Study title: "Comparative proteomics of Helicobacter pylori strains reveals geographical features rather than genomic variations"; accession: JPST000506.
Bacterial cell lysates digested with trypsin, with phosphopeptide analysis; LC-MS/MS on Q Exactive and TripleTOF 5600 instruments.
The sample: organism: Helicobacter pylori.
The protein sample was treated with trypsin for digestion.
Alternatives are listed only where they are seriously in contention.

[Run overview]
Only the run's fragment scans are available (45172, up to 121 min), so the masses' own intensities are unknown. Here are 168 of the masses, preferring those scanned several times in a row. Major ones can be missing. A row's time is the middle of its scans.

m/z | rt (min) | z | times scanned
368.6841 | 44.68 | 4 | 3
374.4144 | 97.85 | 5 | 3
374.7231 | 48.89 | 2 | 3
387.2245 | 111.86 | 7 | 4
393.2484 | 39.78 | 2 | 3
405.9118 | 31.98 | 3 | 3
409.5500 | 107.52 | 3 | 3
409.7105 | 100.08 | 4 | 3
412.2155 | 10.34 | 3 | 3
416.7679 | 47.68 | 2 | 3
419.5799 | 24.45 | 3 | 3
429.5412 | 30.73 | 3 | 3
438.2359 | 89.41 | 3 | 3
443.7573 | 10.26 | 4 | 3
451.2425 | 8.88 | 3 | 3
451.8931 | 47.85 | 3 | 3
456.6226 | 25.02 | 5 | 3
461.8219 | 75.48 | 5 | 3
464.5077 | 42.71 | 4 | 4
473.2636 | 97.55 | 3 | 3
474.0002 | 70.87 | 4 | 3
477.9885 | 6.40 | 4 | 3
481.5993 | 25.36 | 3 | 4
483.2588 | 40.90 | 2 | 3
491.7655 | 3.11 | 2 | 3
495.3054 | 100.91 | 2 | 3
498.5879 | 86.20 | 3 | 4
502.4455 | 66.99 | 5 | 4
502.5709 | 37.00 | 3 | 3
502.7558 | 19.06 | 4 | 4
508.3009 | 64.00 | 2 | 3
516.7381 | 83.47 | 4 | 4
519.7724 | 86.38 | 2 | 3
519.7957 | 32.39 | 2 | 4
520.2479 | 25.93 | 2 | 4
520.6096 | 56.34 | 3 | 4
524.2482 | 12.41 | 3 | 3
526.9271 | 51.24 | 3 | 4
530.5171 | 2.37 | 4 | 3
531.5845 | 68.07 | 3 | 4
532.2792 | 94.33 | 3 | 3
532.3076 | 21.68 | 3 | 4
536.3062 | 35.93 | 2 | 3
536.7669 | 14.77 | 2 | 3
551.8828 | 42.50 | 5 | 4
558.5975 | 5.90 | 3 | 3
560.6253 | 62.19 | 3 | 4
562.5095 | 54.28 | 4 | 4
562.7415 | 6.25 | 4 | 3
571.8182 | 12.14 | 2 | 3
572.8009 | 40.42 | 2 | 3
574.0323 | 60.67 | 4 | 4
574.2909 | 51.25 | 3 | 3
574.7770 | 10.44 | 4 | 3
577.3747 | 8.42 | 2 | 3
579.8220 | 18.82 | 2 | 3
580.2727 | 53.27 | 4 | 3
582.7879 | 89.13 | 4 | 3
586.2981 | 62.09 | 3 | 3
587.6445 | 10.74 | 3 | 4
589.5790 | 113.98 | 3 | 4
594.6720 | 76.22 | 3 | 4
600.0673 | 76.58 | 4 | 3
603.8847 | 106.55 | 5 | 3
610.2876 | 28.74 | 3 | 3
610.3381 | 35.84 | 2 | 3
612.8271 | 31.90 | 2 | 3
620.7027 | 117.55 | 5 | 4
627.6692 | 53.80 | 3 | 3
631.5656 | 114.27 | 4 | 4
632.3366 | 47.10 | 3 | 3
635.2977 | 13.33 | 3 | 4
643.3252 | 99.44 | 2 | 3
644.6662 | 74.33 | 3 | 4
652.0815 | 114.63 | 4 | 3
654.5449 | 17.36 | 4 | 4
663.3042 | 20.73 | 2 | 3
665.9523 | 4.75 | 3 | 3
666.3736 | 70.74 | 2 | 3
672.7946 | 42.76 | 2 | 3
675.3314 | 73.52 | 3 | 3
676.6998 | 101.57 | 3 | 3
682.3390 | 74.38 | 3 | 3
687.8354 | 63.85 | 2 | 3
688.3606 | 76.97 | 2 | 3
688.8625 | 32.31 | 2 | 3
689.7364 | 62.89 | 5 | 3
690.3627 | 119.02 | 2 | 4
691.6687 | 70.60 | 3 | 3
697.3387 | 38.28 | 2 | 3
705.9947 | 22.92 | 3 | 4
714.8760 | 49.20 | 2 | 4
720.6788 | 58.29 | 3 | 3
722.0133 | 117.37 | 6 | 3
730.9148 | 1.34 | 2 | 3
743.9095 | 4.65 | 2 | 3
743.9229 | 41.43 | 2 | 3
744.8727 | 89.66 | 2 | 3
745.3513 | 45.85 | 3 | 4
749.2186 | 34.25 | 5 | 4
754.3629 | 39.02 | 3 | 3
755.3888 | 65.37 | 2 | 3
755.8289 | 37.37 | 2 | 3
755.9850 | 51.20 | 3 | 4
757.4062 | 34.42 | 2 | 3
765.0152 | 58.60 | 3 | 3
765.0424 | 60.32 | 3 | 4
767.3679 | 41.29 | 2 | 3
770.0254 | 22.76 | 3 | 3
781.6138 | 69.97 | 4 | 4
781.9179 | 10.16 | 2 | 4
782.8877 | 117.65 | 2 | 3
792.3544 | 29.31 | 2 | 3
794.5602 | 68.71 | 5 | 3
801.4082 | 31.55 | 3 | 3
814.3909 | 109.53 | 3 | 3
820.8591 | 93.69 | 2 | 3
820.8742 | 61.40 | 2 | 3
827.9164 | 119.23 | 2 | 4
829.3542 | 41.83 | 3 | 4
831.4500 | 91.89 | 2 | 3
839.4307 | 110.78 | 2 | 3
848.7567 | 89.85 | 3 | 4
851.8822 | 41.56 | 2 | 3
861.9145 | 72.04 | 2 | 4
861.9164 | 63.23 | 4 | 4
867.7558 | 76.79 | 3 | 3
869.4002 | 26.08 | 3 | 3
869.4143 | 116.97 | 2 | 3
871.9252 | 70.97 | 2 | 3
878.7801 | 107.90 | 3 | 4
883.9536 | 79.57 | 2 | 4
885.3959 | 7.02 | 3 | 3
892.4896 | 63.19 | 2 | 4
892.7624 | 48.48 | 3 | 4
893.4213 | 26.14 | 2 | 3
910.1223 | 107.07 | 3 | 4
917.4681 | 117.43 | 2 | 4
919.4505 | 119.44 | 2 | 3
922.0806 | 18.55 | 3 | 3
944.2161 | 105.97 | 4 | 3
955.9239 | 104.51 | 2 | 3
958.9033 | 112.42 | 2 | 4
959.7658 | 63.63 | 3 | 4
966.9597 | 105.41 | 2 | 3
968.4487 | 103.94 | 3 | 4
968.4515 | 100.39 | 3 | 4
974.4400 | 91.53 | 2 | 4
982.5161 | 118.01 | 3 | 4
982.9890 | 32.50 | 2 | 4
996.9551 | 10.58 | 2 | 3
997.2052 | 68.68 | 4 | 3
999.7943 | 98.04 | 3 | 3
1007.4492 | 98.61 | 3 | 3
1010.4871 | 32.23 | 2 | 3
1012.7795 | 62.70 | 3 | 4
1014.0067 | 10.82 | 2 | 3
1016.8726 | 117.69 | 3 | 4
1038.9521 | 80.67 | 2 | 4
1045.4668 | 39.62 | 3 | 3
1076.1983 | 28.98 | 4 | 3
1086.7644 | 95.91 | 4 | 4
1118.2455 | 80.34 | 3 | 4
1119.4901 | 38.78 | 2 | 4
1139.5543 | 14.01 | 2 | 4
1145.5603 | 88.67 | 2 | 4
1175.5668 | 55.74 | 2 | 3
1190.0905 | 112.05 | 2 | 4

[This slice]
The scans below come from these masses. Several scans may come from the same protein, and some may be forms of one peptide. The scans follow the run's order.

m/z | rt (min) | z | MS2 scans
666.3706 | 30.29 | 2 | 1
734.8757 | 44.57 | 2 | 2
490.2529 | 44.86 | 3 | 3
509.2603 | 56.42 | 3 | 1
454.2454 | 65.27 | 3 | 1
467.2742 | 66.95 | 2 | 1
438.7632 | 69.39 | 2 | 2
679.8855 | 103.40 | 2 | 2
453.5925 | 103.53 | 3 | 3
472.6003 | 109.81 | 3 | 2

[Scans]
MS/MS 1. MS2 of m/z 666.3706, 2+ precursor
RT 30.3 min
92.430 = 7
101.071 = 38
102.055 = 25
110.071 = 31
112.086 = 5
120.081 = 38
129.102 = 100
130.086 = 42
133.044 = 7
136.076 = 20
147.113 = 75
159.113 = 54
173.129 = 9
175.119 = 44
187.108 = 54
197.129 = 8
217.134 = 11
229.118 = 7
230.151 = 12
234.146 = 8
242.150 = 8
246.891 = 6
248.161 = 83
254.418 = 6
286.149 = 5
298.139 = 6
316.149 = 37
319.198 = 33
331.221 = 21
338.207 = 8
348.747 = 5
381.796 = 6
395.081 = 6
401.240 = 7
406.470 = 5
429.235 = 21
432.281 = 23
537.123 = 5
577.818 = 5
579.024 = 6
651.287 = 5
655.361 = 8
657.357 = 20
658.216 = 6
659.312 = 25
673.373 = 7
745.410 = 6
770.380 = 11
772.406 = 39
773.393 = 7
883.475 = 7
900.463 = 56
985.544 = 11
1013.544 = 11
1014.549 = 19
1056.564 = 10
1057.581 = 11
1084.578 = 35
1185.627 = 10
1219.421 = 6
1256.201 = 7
Top hit: ERLEMIQLATK, 0.99
Protein: Phosphopantetheine adenylyltransferase (coaD, A0AAE7DT66)
Assigned peaks:
ion	m/z
imm(Q)	101.071
a1	102.055
imm(R-NH3)	112.086
y1-H2O	129.102
y1-NH3	130.086
y1	147.113
y2-H2O	230.151
IQ internal	242.150
y2	248.161
b2	286.149
y3	319.198
y4	432.281
precursor-H2O++	657.357
b5	659.312
b6	772.406
b7	900.463
a8	985.544
b8	1013.544
b9	1084.578
b10	1185.627

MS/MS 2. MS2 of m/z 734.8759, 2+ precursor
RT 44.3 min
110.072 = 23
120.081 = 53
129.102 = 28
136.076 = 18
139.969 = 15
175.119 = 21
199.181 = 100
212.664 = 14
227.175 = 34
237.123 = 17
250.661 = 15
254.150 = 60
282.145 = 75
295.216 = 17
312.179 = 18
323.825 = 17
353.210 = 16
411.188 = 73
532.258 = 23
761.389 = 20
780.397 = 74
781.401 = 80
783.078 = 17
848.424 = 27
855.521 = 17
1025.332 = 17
Top hit: IIEFADPEIEHR, 0.90
Protein: Ferric uptake regulation protein (fur, Q9ZM26)
Assigned peaks:
ion	m/z
imm(H)	110.072
imm(F)	120.081
y1	175.119
a2	199.181
b2	227.175
y2	312.179
y6	780.397

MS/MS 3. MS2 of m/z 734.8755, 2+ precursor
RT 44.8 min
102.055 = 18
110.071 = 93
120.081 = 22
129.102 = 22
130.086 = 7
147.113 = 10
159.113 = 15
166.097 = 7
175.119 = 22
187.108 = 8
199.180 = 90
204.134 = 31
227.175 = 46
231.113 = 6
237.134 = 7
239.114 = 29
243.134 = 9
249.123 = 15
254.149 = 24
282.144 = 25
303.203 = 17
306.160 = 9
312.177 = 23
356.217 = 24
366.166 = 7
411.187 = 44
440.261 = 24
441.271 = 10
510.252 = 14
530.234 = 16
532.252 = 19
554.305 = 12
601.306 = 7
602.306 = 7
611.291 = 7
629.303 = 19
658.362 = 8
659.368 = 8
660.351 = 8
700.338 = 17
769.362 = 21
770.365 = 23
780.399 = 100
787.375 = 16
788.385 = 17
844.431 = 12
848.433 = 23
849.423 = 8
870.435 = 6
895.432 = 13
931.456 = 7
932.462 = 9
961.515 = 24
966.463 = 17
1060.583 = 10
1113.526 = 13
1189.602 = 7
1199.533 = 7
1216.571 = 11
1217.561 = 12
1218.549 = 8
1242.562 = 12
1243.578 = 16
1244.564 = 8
Same precursor as scan 2. Shared peaks include scan 2's b2, y1, y2 and y6.
Top hit: IIEFADPEIEHR, 0.99
Protein: Ferric uptake regulation protein (fur, Q9ZM26)
Assigned peaks:
ion	m/z
imm(E)	102.055
imm(H)	110.071
imm(F)	120.081
y1	175.119
a2	199.180
b2	227.175
IE internal	243.134
y2	312.177
b3	356.217
y4	554.305
y6	780.399
y7	895.432
y8	966.463
y9	1113.526

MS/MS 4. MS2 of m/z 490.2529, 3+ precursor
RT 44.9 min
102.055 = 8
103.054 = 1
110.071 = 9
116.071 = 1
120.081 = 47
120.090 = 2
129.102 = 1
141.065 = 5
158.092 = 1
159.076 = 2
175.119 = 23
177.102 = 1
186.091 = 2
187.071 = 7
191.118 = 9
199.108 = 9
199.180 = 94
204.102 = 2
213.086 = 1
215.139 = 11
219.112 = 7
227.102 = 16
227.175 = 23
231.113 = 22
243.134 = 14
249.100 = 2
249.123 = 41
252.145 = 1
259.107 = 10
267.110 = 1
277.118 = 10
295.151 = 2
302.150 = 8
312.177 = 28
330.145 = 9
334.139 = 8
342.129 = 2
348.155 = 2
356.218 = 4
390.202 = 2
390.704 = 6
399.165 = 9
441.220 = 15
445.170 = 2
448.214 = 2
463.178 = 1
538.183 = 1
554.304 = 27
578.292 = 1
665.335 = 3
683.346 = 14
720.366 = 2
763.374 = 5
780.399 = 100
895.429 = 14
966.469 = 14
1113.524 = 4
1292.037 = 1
Same neutral mass as scan 2, at another charge. Recurring here: scan 2's b2, y1, y2 and y6.
Top hit: IIEFADPEIEHR, 0.99
Protein: Ferric uptake regulation protein (fur, Q9ZM26)
Assigned peaks:
ion	m/z
imm(E)	102.055
imm(H)	110.071
imm(F)	120.081
y1-NH3	158.092
AD-CO internal	159.076
y1	175.119
AD internal	187.071
FA-CO internal	191.118
PE-CO internal	199.108
a2	199.180
DP internal	213.086
IE-CO internal	215.139
FA internal	219.112
PE internal	227.102
b2	227.175
IE internal	243.134
EH-H2O internal	249.100
EF-CO internal	249.123
EF-H2O internal	259.107
EH internal	267.110
EF internal	277.118
y2-NH3	295.151
y2	312.177
EFA-H2O internal	330.145
FAD internal	334.139
DPE internal	342.129
EFA internal	348.155
b3	356.218
IEF internal	390.202
y6++	390.704
y3	441.220
y7++	448.214
y4	554.304
y5-H2O	665.335
y5	683.346
y6-NH3	763.374
y6	780.399
y7	895.429
y8	966.469
y9	1113.524

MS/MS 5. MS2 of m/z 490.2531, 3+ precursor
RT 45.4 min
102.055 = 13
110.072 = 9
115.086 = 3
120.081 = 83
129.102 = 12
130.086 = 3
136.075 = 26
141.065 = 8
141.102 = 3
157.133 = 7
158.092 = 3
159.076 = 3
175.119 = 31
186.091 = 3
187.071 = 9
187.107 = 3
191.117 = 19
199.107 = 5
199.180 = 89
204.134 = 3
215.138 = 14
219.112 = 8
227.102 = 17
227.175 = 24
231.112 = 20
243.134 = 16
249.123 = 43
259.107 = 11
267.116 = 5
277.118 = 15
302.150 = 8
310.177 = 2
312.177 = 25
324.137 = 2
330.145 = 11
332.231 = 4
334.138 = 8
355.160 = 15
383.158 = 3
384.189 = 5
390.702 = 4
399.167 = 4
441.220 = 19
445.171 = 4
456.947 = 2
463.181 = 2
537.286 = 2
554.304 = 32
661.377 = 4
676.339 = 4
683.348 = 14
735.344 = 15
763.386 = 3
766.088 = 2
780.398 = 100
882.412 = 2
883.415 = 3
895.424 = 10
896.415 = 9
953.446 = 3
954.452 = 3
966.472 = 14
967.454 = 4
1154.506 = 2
Same neutral mass as scan 2, at another charge. The peaks in common include scan 2's b2, y1, y2 and y6.
Top hit: IIEFADPEIEHR, 0.99
Protein: Ferric uptake regulation protein (fur, Q9ZM26)
Assigned peaks:
ion	m/z
imm(E)	102.055
imm(H)	110.072
imm(F)	120.081
y1-NH3	158.092
AD-CO internal	159.076
y1	175.119
AD internal	187.071
FA-CO internal	191.117
PE-CO internal	199.107
a2	199.180
IE-CO internal	215.138
FA internal	219.112
PE internal	227.102
b2	227.175
IE internal	243.134
EF-CO internal	249.123
EF-H2O internal	259.107
EF internal	277.118
y2	312.177
FAD internal	334.138
y6++	390.702
y3	441.220
EFAD internal	463.181
y4	554.304
y5	683.348
y6	780.398
y7	895.424

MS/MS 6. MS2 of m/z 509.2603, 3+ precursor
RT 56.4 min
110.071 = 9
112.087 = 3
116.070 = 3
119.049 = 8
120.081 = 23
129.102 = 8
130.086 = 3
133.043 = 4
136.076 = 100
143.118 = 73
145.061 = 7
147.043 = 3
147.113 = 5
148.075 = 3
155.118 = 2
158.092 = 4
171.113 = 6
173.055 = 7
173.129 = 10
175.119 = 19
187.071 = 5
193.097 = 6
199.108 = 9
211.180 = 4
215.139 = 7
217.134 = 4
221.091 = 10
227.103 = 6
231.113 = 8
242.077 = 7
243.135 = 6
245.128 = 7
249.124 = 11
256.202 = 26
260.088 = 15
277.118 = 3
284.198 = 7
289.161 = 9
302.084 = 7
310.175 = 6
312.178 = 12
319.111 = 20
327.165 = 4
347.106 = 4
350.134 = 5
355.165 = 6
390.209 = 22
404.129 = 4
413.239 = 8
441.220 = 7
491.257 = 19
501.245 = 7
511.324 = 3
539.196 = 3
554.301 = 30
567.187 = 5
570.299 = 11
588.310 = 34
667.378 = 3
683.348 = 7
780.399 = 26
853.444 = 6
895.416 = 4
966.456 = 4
Against scan 5, the neutral mass is about 57.02 Da heavier. Shared peaks include scan 5's y1, y2, y3, y4, y5 and y6. Shifted by that mass: scan 5's b2 to 284.198.
Top hit: [+57.0215]-IIEFADPEIEHR, 0.85 / another sequence or form, 0.15
Protein: Ferric uptake regulation protein (fur, Q9ZM26)
Assigned peaks:
ion	m/z
imm(H)	110.071
imm(R-NH3)	112.087
imm(F)	120.081
a1	143.118
y1-NH3	158.092
b1	171.113
y1	175.119
a2	256.202
b2	284.198
y2	312.178
b3	413.239
y3	441.220
y4	554.301
y5	683.348
y6	780.399
y8	966.456

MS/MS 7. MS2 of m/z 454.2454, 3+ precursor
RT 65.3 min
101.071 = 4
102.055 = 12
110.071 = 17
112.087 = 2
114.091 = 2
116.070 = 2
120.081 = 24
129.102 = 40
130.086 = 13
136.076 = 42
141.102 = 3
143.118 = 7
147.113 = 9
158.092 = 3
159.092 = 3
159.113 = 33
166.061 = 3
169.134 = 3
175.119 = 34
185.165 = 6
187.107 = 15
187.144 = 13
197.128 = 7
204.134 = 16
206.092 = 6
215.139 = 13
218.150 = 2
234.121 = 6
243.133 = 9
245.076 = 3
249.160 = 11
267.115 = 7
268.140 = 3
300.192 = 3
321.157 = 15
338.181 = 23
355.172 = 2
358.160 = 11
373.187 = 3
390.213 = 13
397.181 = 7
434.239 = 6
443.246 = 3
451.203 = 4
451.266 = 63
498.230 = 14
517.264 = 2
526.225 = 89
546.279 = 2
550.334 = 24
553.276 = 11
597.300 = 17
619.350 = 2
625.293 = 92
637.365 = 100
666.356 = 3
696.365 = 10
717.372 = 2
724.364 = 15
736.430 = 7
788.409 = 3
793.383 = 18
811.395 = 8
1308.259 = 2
Top hit: [-17.0265]-QREEVVSVLYR, 0.99
Protein: Ferric uptake regulation protein (fur, Q9ZM26)
Assigned peaks:
ion	m/z
imm(Q)	101.071
imm(E)	102.055
imm(R-NH3)	112.087
imm(Y)	136.076
y1-NH3	158.092
VS-CO internal	159.113
y1	175.119
VS internal	187.107
b2	268.140
SVL internal	300.192
y2-NH3	321.157
y2	338.181
EEV internal	358.160
b3	397.181
y3-NH3	434.239
y3	451.266
a4	498.230
b4	526.225
y4	550.334
a5	597.300
y5-H2O	619.350
b5	625.293
y5	637.365
a6	696.365
b6	724.364
y6	736.430
b7-H2O	793.383
b7	811.395

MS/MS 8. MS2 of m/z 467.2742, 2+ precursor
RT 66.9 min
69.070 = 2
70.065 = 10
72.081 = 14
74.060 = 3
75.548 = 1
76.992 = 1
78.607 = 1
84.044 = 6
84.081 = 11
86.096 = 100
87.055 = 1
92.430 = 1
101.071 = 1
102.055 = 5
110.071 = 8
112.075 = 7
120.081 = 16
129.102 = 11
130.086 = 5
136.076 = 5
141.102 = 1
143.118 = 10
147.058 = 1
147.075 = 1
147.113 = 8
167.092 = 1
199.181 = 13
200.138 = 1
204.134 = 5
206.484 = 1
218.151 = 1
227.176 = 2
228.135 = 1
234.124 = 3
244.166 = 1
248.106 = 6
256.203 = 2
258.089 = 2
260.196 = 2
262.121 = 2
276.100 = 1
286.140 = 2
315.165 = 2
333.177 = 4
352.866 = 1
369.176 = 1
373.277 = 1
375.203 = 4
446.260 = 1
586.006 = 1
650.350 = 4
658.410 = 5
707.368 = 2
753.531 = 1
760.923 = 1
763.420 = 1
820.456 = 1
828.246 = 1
Top hit: ILNFLE[+57.0215]K, 0.55 / LINFLE[+57.0215]K, 0.05 / another sequence or form, 0.40
Protein: Ferric uptake regulation protein (fur, Q9ZM26), if the peptide is right
Assigned peaks (best match):
ion	m/z
imm(K-NH3)	84.081
imm(L/I)	86.096
imm(N)	87.055
imm(F)	120.081
y1-H2O	129.102
y1-NH3	130.086
y1	147.113
a2	199.181
LN-CO internal	200.138
b2	227.176
LN internal	228.135
NF-CO internal	234.124
NF internal	262.121
y2-H2O	315.165
y2	333.177
LNF internal	375.203
y3	446.260
y5	707.368
y6	820.456

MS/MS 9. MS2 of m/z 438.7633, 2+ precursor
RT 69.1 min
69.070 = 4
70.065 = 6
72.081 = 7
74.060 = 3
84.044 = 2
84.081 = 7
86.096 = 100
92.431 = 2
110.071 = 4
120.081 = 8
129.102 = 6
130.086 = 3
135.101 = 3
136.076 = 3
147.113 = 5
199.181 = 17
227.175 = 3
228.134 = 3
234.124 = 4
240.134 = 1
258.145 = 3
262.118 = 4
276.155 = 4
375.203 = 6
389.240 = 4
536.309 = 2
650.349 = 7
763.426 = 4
Top hit: ILNFLEK, 0.90 / LINFLEK, 0.10
Protein: Ferric uptake regulation protein (fur, Q9ZM26)
Assigned peaks (best match):
ion	m/z
imm(E-H2O)	84.044
imm(K-NH3)	84.081
imm(L/I)	86.096
imm(F)	120.081
y1-H2O	129.102
y1-NH3	130.086
y1	147.113
a2	199.181
b2	227.175
LN internal	228.134
NF-CO internal	234.124
y2-H2O	258.145
NF internal	262.118
y2	276.155
LNF internal	375.203
y3	389.240
y4	536.309
y5	650.349
y6	763.426

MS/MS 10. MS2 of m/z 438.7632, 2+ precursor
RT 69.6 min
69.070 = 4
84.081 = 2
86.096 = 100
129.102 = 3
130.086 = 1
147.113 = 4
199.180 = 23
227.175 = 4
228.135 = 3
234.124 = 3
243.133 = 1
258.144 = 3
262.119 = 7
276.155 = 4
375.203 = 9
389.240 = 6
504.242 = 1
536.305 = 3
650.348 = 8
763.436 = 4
Same precursor as scan 9. Recurring here: that scan's b2, y1, y2, y3, y4, y5 and y6.
Top hit: ILNFLEK, 0.90 / LINFLEK, 0.10
Protein: Ferric uptake regulation protein (fur, Q9ZM26)
Assigned peaks (best match):
ion	m/z
imm(K-NH3)	84.081
imm(L/I)	86.096
y1-H2O	129.102
y1-NH3	130.086
y1	147.113
a2	199.180
b2	227.175
LN internal	228.135
NF-CO internal	234.124
LE internal	243.133
y2-H2O	258.144
NF internal	262.119
y2	276.155
LNF internal	375.203
y3	389.240
NFLE internal	504.242
y4	536.305
y5	650.348
y6	763.436

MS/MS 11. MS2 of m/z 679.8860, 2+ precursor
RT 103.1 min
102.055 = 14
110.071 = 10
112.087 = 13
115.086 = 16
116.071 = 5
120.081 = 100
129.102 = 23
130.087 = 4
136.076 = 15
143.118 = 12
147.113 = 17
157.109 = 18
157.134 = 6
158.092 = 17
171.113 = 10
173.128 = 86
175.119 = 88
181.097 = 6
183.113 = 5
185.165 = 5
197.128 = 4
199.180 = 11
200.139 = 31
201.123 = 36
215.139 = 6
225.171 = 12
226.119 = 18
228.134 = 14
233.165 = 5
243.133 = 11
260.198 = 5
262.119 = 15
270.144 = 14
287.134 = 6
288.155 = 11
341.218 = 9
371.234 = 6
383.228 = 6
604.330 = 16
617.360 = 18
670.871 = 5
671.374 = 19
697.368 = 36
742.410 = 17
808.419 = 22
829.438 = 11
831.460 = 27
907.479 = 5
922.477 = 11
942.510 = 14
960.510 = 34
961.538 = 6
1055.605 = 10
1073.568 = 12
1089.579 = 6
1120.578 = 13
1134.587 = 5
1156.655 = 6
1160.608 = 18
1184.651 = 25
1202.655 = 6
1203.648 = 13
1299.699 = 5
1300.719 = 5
Top hit: RLETLESILER, 0.99
Protein: Ferric uptake regulation protein (fur, Q9ZM26)
Assigned peaks:
ion	m/z
imm(E)	102.055
imm(R-NH3)	112.087
y1-H2O	157.109
y1-NH3	158.092
y1	175.119
y2-NH3	287.134
a3	371.234
y5	617.360
precursor-H2O++	670.871
precursor-NH3++	671.374
b6	742.410
b7	829.438
b8	942.510
b9	1055.605
y9	1089.579
a10	1156.655
b10	1184.651
y10	1202.655
Further peaks fit a co-eluting peptide: SLSLENLSEQIK [z=2] - y1 147.113, b2 201.123, y2 260.198, b3 288.155, y5 604.330, y7 831.460, y10 1160.608

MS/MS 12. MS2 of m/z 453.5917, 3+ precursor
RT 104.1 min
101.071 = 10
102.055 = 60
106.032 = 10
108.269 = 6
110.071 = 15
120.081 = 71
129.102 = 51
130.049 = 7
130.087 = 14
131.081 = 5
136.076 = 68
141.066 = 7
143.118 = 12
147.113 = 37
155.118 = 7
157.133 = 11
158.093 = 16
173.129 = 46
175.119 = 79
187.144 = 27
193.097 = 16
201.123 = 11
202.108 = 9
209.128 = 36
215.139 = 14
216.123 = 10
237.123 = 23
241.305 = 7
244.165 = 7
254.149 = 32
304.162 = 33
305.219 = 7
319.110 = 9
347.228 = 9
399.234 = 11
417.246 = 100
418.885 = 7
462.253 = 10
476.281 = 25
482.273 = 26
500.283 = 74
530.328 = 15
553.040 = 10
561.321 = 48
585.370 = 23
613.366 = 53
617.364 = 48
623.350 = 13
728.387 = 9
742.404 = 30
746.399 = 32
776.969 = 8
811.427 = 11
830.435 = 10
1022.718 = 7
Same neutral mass as scan 11, in a different charge state. Recurring here: scan 11's b6, y1 and y5.
Top hit: RLETLESILER, 0.99
Protein: Ferric uptake regulation protein (fur, Q9ZM26)
Assigned peaks:
ion	m/z
imm(E)	102.055
y1-NH3	158.093
SI-CO internal	173.129
y1	175.119
TL-CO internal	187.144
SI internal	201.123
y3++	209.128
TL internal	215.139
y2	304.162
b3	399.234
y3	417.246
b4-H2O	482.273
b4	500.283
y4	530.328
a5	585.370
b5	613.366
y5	617.364
y6-H2O	728.387
b6	742.404
y6	746.399
b7-H2O	811.427

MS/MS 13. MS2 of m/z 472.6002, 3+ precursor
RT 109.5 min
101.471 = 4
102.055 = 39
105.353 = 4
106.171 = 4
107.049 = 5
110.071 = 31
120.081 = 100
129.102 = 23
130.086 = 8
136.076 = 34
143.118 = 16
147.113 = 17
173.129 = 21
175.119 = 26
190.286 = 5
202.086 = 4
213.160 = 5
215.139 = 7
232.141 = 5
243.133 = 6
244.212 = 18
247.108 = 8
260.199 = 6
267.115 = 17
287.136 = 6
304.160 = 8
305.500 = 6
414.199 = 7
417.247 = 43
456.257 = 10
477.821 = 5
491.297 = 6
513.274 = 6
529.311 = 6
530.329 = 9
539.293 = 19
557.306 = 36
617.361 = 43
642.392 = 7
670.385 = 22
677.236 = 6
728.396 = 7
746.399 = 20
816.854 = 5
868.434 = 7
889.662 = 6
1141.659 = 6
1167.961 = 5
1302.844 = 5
Against scan 12, the neutral mass is about 57.03 Da heavier. Shared peaks include scan 12's y1, y2, y3, y4, y5 and y6. Shifted by that mass: scan 12's b3 to 456.257, b4 to 557.306, b5 to 670.385.
Top hit: [+57.0215]-RLETLESILER, 0.65 / RLE[+57.0215]TLESILER, 0.05 / another sequence or form, 0.30
Protein: Ferric uptake regulation protein (fur, Q9ZM26), if the peptide is right
Assigned peaks (best match):
ion	m/z
imm(E)	102.055
y1	175.119
y2-NH3	287.136
y2	304.160
y3	417.247
b3	456.257
a4	529.311
y4	530.329
b4-H2O	539.293
b4	557.306
y5	617.361
a5	642.392
b5	670.385
y6-H2O	728.396
y6	746.399

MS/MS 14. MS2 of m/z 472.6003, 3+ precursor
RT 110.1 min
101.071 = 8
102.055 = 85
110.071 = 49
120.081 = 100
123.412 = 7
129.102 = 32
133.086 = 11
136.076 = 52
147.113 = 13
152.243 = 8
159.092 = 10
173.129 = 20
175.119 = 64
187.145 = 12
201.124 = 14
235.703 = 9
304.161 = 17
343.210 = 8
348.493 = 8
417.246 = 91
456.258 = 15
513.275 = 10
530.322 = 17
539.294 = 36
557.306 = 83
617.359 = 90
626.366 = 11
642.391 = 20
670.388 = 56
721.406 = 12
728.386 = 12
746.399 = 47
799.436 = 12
Against scan 11, this peptide measures about 57.02 Da heavier. Recurring here: that scan's y1 and y5. Moved by the same mass: that scan's b6 to 799.436.
Top hit: [+57.0215]-RLETLESILER, 0.70 / another sequence or form, 0.30
Protein: Ferric uptake regulation protein (fur, Q9ZM26), if the peptide is right
Assigned peaks:
ion	m/z
imm(E)	102.055
SI-CO internal	173.129
y1	175.119
SI internal	201.124
y2	304.161
y3	417.246
b3	456.258
y4	530.322
b4-H2O	539.294
b4	557.306
y5	617.359
a5	642.391
b5	670.388
y6-H2O	728.386
y6	746.399
b6	799.436

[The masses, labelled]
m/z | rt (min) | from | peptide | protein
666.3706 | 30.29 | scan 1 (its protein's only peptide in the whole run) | ERLEMIQLATK | coaD (rests on one peptide)
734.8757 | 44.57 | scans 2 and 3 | IIEFADPEIEHR | fur
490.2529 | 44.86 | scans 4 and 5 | IIEFADPEIEHR | fur
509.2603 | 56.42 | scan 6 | [+57.0215]-IIEFADPEIEHR | fur
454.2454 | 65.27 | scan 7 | [-17.0265]-QREEVVSVLYR | fur
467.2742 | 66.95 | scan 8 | ILNFLE[+57.0215]K (uncertain) | fur, if the peptide is right
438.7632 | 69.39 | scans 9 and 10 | ILNFLEK | fur
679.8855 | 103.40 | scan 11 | RLETLESILER | fur
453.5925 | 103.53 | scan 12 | RLETLESILER | fur
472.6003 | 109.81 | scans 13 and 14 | [+57.0215]-RLETLESILER (uncertain) | fur, if the peptide is right

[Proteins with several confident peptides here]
- Scans 2, 3, 4, 5, 6, 7, 9, 10, 11 and 12: 4 peptides of Ferric uptake regulation protein (fur, Q9ZM26). These scans cover residues 3-13, 28-38, 67-73 and 108-119 of its 150 residues. Scans 8, 13 and 14 may belong here too.